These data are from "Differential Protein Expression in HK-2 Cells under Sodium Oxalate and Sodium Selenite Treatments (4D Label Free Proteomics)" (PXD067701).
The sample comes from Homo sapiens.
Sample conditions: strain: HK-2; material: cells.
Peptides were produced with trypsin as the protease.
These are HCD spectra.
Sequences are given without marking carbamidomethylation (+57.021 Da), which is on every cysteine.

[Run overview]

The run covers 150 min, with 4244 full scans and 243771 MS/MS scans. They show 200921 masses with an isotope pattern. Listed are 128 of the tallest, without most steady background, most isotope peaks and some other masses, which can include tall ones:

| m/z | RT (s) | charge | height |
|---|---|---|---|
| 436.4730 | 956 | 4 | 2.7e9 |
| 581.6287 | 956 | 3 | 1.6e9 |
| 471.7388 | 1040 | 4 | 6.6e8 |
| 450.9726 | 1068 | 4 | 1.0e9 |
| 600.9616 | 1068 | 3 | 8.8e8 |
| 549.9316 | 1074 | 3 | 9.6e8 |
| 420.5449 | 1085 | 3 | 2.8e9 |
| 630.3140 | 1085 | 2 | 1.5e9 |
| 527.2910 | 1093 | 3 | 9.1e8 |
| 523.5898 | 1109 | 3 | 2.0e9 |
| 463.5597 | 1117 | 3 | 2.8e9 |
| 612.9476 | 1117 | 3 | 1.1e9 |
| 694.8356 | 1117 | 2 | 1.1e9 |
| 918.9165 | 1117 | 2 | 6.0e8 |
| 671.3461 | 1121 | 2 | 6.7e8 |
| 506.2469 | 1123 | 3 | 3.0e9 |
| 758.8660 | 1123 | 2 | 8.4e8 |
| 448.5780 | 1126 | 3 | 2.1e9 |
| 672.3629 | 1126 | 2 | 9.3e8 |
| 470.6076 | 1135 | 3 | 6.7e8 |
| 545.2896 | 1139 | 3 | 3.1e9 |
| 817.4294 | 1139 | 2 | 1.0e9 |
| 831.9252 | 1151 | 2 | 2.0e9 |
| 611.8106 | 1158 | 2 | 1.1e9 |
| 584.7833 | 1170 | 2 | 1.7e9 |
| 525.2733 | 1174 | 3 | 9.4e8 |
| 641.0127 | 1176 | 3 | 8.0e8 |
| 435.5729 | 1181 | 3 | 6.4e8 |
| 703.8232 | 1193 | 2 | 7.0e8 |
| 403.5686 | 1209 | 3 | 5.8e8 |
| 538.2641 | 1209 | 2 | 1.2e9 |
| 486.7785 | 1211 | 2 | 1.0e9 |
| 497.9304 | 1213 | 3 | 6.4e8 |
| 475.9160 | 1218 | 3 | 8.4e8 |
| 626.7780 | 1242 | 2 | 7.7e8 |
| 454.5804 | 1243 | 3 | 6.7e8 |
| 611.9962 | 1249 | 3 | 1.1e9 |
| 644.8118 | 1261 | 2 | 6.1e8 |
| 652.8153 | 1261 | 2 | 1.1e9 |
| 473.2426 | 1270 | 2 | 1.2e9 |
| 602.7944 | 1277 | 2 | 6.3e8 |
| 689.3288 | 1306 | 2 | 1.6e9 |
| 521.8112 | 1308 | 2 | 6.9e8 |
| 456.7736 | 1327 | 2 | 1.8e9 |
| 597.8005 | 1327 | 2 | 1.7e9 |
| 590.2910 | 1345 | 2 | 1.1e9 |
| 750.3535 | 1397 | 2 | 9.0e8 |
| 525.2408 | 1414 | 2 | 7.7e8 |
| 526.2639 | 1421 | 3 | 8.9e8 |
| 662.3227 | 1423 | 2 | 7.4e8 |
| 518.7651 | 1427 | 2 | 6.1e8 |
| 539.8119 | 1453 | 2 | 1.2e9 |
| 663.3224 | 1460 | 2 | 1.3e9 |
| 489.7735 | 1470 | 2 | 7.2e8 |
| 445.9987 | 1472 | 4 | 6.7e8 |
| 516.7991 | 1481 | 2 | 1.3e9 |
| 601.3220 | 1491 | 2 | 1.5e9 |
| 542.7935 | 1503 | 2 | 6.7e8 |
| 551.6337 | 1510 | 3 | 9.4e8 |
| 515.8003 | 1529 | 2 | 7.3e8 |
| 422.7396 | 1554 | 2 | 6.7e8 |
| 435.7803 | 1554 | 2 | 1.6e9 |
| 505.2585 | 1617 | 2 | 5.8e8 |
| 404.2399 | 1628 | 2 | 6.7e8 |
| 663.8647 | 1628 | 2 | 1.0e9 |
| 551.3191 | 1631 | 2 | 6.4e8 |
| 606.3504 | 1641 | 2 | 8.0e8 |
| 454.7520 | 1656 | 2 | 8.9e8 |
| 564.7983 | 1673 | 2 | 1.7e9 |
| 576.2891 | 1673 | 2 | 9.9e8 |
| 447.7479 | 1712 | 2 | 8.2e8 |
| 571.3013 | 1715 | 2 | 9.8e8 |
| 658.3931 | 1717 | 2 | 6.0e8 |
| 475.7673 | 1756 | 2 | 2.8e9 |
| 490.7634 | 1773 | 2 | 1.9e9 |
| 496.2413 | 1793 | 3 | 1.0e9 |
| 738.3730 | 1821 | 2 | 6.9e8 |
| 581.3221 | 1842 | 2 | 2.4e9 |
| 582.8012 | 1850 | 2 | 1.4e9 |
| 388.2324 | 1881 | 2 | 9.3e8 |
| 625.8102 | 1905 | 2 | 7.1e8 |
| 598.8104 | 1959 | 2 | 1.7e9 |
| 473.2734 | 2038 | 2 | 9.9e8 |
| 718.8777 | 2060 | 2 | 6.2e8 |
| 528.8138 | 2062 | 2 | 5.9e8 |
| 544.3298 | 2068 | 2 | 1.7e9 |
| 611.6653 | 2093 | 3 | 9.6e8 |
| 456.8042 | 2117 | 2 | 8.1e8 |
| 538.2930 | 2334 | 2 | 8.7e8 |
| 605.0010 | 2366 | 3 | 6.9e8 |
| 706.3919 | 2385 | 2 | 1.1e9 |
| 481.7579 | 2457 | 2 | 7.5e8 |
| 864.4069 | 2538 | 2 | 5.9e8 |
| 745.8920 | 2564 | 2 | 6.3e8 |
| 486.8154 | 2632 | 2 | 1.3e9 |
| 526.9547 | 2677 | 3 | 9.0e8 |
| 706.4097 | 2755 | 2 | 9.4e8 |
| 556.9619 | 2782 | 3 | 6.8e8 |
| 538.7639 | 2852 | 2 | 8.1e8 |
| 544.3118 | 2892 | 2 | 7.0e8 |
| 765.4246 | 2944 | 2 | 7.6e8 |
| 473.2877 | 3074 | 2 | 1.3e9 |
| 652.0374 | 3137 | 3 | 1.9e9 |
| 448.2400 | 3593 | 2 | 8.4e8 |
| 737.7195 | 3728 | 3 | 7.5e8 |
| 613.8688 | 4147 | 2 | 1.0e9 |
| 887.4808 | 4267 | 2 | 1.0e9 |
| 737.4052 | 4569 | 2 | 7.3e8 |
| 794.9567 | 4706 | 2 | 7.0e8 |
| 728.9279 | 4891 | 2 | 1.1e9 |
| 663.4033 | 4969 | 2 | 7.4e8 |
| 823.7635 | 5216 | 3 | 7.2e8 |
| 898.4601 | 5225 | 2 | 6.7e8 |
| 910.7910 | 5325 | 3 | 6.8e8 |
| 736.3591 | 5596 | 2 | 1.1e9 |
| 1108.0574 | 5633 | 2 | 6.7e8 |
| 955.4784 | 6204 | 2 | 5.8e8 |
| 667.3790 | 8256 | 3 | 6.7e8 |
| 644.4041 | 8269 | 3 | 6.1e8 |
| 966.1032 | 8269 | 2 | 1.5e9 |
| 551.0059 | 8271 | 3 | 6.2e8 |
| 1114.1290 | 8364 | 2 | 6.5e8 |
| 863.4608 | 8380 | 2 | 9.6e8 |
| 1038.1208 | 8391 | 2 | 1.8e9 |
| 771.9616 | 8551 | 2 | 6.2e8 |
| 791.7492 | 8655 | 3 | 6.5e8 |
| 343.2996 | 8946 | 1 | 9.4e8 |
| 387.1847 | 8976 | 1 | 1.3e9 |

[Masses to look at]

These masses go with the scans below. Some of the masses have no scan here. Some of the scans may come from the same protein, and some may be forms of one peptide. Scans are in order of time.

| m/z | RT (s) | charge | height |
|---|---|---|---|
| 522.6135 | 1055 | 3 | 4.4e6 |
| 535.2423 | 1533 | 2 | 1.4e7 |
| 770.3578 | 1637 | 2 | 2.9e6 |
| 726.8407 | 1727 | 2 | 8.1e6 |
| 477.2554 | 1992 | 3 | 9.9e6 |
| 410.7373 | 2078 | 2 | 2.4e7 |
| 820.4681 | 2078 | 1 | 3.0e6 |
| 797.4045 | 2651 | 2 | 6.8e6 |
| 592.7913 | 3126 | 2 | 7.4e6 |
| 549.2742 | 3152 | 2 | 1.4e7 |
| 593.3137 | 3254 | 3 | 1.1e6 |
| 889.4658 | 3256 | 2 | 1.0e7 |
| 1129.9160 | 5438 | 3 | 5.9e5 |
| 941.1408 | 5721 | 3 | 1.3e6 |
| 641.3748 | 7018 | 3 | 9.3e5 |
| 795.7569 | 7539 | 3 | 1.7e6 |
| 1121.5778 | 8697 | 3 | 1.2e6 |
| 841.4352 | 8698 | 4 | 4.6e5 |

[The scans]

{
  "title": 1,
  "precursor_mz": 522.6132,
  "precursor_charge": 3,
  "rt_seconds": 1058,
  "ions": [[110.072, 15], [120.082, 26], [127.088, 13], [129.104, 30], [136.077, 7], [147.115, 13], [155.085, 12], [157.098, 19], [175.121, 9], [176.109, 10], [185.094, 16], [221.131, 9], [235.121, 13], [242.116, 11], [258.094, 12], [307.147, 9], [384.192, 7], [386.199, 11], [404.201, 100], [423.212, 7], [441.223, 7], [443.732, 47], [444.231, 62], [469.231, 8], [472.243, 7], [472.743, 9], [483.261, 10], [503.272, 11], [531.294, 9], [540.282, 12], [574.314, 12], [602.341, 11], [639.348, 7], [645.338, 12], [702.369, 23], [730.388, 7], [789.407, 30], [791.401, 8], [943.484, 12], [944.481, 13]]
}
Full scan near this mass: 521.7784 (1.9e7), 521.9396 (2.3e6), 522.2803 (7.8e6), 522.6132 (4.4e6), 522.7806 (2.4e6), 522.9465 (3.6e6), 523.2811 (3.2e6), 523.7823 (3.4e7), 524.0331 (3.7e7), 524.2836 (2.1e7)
Match: AGPAATPAQAQAASTPR (50%)
Matched peaks:
* 175.121 = y1
* 531.294 = y5
* 540.282 = y11-H2O 2+
* 730.388 = y7

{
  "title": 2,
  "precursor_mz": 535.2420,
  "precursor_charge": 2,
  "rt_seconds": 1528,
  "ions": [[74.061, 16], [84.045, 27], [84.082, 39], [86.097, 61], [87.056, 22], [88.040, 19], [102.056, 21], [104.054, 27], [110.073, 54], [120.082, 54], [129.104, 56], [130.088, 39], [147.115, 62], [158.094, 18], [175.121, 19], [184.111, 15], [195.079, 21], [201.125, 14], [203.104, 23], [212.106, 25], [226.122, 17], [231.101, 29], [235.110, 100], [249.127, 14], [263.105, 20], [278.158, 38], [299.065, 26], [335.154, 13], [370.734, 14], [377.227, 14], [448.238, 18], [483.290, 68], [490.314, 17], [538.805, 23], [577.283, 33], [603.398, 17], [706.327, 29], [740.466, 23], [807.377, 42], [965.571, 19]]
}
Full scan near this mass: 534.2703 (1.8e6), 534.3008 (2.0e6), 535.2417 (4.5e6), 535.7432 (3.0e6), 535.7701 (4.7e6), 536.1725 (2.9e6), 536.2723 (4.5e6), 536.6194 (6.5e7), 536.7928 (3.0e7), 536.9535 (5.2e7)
Match: DFTEEICR (99%)
Matched peaks:
* 74.061 = imm. T
* 84.045 = imm. E-H2O
* 86.097 = imm. L/I
* 88.040 = a1
* 102.056 = imm. E
* 120.082 = imm. F
* 158.094 = y1-NH3
* 175.121 = y1
* 235.110 = a2
* 263.105 = b2
* 335.154 = y2
* 448.238 = y3
* 577.283 = y4
* 706.327 = y5
* 807.377 = y6

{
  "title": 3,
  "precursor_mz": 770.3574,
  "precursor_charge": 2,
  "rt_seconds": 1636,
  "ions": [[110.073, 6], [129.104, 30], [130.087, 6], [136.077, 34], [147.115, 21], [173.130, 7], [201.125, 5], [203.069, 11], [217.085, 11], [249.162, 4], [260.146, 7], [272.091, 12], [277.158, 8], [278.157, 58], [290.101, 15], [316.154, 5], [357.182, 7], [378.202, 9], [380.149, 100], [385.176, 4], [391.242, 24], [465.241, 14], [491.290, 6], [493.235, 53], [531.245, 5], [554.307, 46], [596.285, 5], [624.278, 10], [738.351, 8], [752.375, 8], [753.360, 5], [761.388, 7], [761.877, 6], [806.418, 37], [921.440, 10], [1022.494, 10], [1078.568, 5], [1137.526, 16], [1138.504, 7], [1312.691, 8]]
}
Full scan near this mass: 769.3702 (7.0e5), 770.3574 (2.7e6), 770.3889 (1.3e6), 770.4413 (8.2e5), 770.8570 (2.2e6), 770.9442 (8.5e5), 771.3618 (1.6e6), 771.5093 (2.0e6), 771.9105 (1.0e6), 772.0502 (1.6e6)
Match: SDSLDTDPSMLGSSK (99%)
Matched peaks:
* 129.104 = y1-H2O
* 130.087 = y1-NH3
* 147.115 = y1
* 203.069 = b2
* 272.091 = b3-H2O
* 290.101 = b3
* 316.154 = int DSL
* 378.202 = y4
* 385.176 = b4-H2O
* 491.290 = y5
* 806.418 = y8
* 921.440 = y9
* 1022.494 = y10
* 1137.526 = y11

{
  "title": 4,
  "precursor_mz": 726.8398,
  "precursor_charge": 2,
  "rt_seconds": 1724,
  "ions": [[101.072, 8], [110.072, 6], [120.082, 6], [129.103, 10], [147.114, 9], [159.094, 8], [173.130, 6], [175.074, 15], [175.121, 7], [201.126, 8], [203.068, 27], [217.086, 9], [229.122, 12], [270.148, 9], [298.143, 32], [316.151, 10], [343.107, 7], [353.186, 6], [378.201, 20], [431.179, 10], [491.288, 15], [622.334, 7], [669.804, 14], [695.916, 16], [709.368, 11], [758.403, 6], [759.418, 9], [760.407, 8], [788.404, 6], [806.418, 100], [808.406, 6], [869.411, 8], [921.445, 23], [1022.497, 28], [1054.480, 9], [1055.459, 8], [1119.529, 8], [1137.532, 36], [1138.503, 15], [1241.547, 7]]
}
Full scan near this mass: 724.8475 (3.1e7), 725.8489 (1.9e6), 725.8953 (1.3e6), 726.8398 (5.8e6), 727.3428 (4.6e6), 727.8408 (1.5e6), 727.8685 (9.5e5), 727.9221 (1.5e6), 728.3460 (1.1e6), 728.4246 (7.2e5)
Compared with scan 3, the neutral mass is about 87.04 Da lighter. The peaks in common include that scan's y1, y4, y5, y8, y9, y10 and y11. Shifted by that mass: that scan's b3 to 203.068 (b2 here).
Match: DSLDTDPSMLGSSK (99%)
Matched peaks:
* 129.103 = y1-H2O
* 147.114 = y1
* 173.130 = int SL-CO
* 175.074 = a2
* 201.126 = int SL
* 203.068 = b2
* 217.086 = int DT
* 229.122 = int LD
* 298.143 = b3-H2O
* 316.151 = b3
* 378.201 = y4
* 431.179 = b4
* 491.288 = y5
* 622.334 = y6
* 709.368 = y7
* 788.404 = y8-H2O
* 806.418 = y8
* 921.445 = y9
* 1022.497 = y10
* 1119.529 = y11-H2O
* 1137.532 = y11

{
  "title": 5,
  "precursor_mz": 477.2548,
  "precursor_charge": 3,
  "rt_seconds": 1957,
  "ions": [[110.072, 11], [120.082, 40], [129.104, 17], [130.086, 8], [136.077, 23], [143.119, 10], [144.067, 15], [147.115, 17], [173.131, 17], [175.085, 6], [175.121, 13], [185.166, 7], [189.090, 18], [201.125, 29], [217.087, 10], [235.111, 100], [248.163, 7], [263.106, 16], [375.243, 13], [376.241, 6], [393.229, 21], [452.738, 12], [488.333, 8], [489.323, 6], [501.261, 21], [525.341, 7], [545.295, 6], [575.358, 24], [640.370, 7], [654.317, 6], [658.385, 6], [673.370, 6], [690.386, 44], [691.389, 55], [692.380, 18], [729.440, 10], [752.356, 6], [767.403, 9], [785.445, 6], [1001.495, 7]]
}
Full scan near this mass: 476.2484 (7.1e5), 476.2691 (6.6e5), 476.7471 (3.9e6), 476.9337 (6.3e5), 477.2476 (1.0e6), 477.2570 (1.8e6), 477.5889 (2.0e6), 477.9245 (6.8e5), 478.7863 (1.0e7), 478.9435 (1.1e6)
Match: DTVLPHLYNETK (95%)
Matched peaks:
* 110.072 = imm. H
* 129.104 = y1-H2O
* 130.086 = y1-NH3
* 136.077 = imm. Y
* 147.115 = y1
* 189.090 = a2
* 217.087 = b2
* 248.163 = y2
* 452.738 = y7 2+
* 501.261 = y8 2+
* 654.317 = y5
* 767.403 = y6

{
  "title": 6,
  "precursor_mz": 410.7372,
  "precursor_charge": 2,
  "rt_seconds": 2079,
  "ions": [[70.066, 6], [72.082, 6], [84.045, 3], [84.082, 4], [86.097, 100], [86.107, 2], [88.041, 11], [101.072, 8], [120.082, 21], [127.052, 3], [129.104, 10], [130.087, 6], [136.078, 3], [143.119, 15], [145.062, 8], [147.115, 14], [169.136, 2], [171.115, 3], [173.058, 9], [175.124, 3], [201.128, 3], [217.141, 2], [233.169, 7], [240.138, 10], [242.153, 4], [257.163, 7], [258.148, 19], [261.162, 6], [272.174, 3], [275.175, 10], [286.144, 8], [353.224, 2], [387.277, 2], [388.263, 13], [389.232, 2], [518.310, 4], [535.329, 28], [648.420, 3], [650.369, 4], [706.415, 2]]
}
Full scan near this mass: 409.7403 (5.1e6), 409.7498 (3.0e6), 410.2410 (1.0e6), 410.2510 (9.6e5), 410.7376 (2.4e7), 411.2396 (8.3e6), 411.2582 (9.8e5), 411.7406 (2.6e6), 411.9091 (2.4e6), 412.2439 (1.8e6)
Match: DGLFLQK (99%)
Matched peaks:
* 84.045 = imm. Q-NH3
* 84.082 = imm. K-NH3
* 86.097 = imm. L/I
* 88.041 = a1
* 101.072 = imm. Q
* 120.082 = imm. F
* 129.104 = y1-H2O
* 130.087 = y1-NH3
* 143.119 = int GL-CO
* 145.062 = a2
* 147.115 = y1
* 171.115 = int GL
* 173.058 = b2
* 233.169 = int LF-CO
* 242.153 = int LQ
* 257.163 = y2-H2O
* 258.148 = a3
* 261.162 = int LF
* 275.175 = y2
* 286.144 = b3
* 353.224 = y6 2+
* 388.263 = y3
* 518.310 = y4-NH3
* 535.329 = y4
* 648.420 = y5

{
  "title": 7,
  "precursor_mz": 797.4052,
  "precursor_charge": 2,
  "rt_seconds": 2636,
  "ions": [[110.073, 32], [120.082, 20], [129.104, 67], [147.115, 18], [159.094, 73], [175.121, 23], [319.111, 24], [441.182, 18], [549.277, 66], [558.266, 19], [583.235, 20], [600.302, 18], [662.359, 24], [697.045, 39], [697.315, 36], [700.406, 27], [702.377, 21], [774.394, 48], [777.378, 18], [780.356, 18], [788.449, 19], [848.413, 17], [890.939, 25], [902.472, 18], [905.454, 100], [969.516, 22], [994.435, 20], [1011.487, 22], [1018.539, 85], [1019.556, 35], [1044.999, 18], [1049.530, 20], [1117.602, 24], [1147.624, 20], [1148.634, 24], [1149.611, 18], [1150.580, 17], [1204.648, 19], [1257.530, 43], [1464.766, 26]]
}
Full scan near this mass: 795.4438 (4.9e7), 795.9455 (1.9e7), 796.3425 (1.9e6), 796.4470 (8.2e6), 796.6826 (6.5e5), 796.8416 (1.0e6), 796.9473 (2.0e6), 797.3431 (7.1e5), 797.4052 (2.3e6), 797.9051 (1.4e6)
Match: STNSSVLGADLPSSMK (99%)
Matched peaks:
* 129.104 = y1-H2O
* 147.115 = y1
* 549.277 = y5
* 558.266 = b6-H2O
* 662.359 = y6
* 777.378 = y7
* 848.413 = y8
* 905.454 = y9
* 1018.539 = y10
* 1117.602 = y11
* 1204.648 = y12

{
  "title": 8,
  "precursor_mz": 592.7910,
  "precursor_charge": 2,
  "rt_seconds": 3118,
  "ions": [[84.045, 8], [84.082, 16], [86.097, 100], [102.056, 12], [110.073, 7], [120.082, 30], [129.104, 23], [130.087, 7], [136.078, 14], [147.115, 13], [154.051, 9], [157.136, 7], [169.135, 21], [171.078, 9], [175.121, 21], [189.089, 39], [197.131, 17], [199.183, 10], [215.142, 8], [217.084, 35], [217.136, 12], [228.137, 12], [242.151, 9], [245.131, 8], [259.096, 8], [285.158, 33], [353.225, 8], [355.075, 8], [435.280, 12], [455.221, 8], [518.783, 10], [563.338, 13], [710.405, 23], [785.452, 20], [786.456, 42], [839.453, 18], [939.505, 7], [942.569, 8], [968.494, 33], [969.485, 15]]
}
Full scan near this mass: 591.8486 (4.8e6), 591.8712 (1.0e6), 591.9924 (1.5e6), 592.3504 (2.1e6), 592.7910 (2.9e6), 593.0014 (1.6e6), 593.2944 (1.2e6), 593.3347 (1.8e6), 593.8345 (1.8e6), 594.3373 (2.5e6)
Match: SEEEFQFLR (99%)
Matched peaks:
* 84.045 = imm. E-H2O
* 86.097 = imm. L/I
* 102.056 = imm. E
* 120.082 = imm. F
* 175.121 = y1
* 189.089 = a2
* 217.084 = b2
* 259.096 = int EE
* 435.280 = y3
* 563.338 = y4
* 710.405 = y5
* 839.453 = y6
* 968.494 = y7

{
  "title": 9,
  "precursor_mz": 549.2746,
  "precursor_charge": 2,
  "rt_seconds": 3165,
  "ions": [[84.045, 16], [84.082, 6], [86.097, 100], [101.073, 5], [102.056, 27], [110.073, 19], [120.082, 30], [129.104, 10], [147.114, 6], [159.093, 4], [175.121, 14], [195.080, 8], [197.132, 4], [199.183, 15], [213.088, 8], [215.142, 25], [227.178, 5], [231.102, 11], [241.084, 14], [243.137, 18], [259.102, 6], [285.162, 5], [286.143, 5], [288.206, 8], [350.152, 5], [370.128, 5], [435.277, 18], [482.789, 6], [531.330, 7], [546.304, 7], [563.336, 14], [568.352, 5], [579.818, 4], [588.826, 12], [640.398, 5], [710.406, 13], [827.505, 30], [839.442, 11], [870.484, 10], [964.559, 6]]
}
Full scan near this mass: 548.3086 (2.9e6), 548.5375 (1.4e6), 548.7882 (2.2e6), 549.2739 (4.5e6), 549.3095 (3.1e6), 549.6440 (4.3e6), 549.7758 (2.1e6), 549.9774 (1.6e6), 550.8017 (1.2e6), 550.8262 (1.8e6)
Compared with scan 8, the neutral mass is about 87.03 Da lighter. Shared peaks include that scan's y1, y3, y4, y5 and y6.
Match: EEEFQFLR (99%)
Matched peaks:
* 84.045 = imm. E-H2O
* 86.097 = imm. L/I
* 101.073 = imm. Q
* 102.056 = a1
* 120.082 = imm. F
* 175.121 = y1
* 231.102 = a2
* 241.084 = b2-H2O
* 288.206 = y2
* 370.128 = b3-H2O
* 435.277 = y3
* 546.304 = y4-NH3
* 563.336 = y4
* 710.406 = y5
* 839.442 = y6

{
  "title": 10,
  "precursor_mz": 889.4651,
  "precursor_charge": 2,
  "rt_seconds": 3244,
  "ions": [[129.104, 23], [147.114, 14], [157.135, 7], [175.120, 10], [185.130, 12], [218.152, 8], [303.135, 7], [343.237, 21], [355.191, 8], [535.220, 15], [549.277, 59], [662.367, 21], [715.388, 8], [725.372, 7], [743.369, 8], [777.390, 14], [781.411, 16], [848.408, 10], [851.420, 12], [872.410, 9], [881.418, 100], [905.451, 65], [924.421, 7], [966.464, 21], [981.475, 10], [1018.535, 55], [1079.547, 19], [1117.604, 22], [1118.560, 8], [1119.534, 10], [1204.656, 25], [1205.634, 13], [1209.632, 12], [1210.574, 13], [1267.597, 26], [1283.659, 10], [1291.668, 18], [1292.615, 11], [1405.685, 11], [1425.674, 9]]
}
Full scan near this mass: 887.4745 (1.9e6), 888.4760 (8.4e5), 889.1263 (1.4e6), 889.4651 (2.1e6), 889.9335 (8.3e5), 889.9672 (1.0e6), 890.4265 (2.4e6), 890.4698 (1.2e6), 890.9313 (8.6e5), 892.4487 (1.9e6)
Compared with scan 7, this peptide measures about 184.12 Da heavier. Shared peaks include scan 7's y1, y5, y6, y7, y9, y10 and y11.
Match: LASTNSSVLGADLPSSMK (99%)
Matched peaks:
* 129.104 = y1-H2O
* 147.114 = y1
* 157.135 = a2
* 185.130 = b2
* 303.135 = int STN
* 549.277 = y5
* 662.367 = y6
* 743.369 = b8-NH3
* 777.390 = y7
* 905.451 = y9
* 1018.535 = y10
* 1117.604 = y11
* 1291.668 = y13

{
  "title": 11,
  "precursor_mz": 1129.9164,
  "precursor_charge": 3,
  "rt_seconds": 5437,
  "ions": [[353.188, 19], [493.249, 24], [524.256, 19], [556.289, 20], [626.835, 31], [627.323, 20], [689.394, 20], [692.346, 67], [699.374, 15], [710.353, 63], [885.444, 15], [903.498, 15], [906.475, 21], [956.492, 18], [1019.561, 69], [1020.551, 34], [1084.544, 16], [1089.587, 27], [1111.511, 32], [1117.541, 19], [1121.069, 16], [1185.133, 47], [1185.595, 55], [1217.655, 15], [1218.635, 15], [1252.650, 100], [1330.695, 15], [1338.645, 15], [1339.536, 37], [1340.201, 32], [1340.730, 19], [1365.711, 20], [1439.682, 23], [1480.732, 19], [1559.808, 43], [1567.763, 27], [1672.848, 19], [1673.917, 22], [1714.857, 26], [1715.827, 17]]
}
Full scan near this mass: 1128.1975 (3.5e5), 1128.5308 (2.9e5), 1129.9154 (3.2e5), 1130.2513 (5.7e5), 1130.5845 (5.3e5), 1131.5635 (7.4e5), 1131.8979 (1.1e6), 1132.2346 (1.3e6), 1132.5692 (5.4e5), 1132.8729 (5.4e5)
Match: SHGLESVPVLPGSGEAGVSFDLPAQADTLHSANK (90%)
Matched peaks:
* 524.256 = b5
* 556.289 = y5
* 626.835 = y12 2+
* 692.346 = b7-H2O
* 710.353 = b7
* 885.444 = y8
* 906.475 = b9
* 956.492 = y9
* 1019.561 = b10
* 1084.544 = y10
* 1252.650 = y12
* 1330.695 = y27-H2O 2+
* 1365.711 = y13
* 1480.732 = y14
* 1714.857 = y16

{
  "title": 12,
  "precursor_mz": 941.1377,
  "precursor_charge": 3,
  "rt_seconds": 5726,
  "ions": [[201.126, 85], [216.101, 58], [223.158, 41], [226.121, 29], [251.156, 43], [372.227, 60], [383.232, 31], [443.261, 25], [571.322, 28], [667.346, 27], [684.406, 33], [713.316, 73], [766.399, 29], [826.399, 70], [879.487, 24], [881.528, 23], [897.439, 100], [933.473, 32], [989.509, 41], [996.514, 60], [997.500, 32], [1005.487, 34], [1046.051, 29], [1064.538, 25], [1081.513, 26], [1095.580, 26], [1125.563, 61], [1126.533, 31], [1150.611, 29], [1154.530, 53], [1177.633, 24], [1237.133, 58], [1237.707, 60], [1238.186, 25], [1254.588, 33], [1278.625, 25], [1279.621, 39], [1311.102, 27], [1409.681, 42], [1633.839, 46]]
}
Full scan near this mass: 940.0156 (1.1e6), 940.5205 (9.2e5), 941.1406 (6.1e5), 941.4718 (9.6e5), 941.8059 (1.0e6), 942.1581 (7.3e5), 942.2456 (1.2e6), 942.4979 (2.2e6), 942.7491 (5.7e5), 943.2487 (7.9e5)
Match: TVLSLFDEEEDKMEDQN(+0.98)IIQAPQK (70%) or TVLSLFDEEEDKMEDQ(+0.98)NIIQAPQK (10%)
The fragments leave the site open.
Matched peaks for the first candidate:
* 201.126 = b2
* 372.227 = y3
* 383.232 = b4-H2O
* 443.261 = y4
* 571.322 = y5
* 684.406 = y6
* 1154.530 = y19 2+
* 1254.588 = y21 2+
* 1311.102 = y22 2+

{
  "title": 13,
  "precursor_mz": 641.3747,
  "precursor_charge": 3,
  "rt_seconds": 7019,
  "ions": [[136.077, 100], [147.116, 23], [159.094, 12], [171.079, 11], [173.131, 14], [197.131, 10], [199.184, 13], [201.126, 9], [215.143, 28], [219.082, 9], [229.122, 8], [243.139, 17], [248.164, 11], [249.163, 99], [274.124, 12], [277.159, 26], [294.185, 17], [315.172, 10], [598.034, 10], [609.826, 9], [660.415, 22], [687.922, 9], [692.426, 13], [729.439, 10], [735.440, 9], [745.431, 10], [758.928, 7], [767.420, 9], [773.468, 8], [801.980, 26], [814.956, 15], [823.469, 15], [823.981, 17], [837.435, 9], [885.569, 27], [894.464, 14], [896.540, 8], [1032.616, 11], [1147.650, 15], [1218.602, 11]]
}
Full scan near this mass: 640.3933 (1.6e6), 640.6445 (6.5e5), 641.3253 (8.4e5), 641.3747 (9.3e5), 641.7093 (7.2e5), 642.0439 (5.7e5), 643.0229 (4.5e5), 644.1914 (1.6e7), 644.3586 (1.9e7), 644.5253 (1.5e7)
Match: unknown

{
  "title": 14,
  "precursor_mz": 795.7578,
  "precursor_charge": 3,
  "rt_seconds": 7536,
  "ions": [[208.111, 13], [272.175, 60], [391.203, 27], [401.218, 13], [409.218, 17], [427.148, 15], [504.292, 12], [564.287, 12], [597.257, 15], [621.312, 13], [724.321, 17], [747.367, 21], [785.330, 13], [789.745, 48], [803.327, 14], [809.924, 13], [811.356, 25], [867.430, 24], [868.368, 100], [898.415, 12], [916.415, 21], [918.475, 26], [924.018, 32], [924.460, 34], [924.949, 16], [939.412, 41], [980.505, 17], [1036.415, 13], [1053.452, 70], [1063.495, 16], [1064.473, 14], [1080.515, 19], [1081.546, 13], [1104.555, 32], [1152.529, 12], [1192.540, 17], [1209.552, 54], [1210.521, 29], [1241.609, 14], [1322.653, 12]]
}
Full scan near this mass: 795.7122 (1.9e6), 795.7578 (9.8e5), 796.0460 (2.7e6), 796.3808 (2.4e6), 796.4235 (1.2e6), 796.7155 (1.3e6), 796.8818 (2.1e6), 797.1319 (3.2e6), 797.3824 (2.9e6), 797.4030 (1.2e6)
Match: QPVTLLDIYTHWQQTSELGR (90%)
Matched peaks:
* 208.111 = b2-H2O
* 409.218 = b4-NH3
* 621.312 = y10 2+
* 789.745 = precursor-H2O 3+
* 809.924 = y13 2+
* 867.430 = y14 2+
* 918.475 = y8
* 980.505 = y16 2+
* 1104.555 = y9
* 1241.609 = y10

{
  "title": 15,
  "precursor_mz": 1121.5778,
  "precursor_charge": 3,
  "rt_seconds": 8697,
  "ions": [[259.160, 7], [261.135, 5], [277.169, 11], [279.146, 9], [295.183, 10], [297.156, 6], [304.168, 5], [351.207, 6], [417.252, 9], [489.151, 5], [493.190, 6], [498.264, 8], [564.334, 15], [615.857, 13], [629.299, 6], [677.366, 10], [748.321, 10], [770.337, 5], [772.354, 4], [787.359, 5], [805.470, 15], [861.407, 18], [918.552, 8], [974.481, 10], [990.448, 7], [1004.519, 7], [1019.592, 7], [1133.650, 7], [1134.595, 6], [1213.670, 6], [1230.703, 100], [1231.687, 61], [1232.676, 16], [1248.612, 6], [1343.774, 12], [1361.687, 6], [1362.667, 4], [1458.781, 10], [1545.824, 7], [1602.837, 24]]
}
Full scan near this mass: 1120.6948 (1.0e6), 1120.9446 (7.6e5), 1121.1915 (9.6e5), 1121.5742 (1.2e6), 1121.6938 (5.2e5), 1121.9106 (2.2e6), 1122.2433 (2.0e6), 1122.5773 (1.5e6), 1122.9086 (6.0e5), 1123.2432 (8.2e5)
Match: AISCMGQIICNLGDNLGSDLPNTLQIFLER (90%)
Matched peaks:
* 304.168 = y2
* 417.252 = y3
* 615.857 = y10 2+
* 748.321 = b7
* 805.470 = y6
* 861.407 = b8
* 918.552 = y7
* 974.481 = b9
* 1019.592 = y8
* 1133.650 = y9
* 1213.670 = y10-NH3
* 1230.703 = y10
* 1343.774 = y11
* 1458.781 = y12
* 1545.824 = y13
* 1602.837 = y14

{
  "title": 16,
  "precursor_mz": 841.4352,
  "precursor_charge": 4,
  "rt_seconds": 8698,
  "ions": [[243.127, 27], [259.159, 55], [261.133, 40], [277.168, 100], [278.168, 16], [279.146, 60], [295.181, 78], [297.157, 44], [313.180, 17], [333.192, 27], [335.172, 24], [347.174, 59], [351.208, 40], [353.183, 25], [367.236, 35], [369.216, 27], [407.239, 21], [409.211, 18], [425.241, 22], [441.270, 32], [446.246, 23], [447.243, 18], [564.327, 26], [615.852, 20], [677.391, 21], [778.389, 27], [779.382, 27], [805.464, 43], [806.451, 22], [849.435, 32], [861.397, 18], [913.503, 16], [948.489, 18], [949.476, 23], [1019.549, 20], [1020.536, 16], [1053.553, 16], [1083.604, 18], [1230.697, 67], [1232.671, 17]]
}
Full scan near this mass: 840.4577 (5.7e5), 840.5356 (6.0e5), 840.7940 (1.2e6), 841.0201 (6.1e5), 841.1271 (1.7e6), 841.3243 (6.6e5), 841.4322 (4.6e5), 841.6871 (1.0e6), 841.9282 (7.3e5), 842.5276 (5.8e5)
The same neutral mass as scan 15, at another charge and at about the same time. Recurring here: scan 15's b8, y6, y10 and y10 2+.
Match: AISCMGQIICNLGDNLGSDLPNTLQIFLER (60%)
Matched peaks:
* 615.852 = y10 2+
* 805.464 = y6
* 861.397 = b8
* 1230.697 = y10

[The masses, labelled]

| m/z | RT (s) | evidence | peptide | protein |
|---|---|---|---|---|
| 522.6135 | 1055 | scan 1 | AGPAATPAQAQAASTPR (uncertain) | TCOF1, if the peptide is right |
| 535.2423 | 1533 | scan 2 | DFTEEICR | IDH3A |
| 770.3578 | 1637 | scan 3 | SDSLDTDPSMLGSSK | RAB3B |
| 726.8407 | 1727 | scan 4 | DSLDTDPSMLGSSK | RAB3B |
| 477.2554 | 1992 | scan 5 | DTVLPHLYNETK | CAND1 |
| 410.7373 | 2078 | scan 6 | DGLFLQK | IDH3A |
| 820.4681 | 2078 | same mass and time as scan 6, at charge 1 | DGLFLQK | IDH3A |
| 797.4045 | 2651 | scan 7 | STNSSVLGADLPSSMK | TCOF1 |
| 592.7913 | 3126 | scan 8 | SEEEFQFLR | PML |
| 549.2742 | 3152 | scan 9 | EEEFQFLR | PML |
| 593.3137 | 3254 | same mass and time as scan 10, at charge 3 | LASTNSSVLGADLPSSMK | TCOF1 |
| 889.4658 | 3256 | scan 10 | LASTNSSVLGADLPSSMK | TCOF1 |
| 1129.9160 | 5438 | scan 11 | SHGLESVPVLPGSGEAGVSFDLPAQADTLHSANK | WASHC2A (or a close relative) |
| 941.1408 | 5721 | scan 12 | TVLSLFDEEEDKMEDQN(+0.98)IIQAPQK (site uncertain) | WASHC2A (or a close relative) |
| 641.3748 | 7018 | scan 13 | unassigned | - |
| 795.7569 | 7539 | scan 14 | QPVTLLDIYTHWQQTSELGR | TCOF1 |
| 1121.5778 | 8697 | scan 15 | AISCMGQIICNLGDNLGSDLPNTLQIFLER | CAND1 |
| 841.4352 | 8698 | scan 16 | AISCMGQIICNLGDNLGSDLPNTLQIFLER (uncertain) | CAND1, if the peptide is right |

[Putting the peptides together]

- Scans 2 and 6: 2 peptides of Isocitrate dehydrogenase [NAD] subunit alpha, mitochondrial (IDH3A, P50213). These scans cover residues 208-214 and 353-360 of its 366 residues.
- Scans 3 and 4: 2 peptides of Ras-related protein Rab-3B (RAB3B, P20337). These scans cover residues 188-202 of its 219 residues.
- Scans 5 and 15: 2 peptides of Cullin-associated NEDD8-dissociated protein 1 (CAND1, Q86VP6). These scans cover residues 589-618 and 1046-1057 of its 1230 residues. Scan 16 may belong here too.
- Scans 7, 10 and 14: 3 peptides of Treacle protein (TCOF1, Q13428). These scans cover residues 42-61 and 105-122 of its 1488 residues. Scan 1 may belong here too.
- Scans 8 and 9: 2 peptides of Protein PML (PML, P29590). These scans cover residues 48-56 of its 882 residues.
- Scans 11 and 12: 2 peptides of WASH complex subunit 2A (WASHC2A, Q641Q2). These scans cover residues 799-822 and 996-1029 of its 1341 residues. Each could also come from a close relative.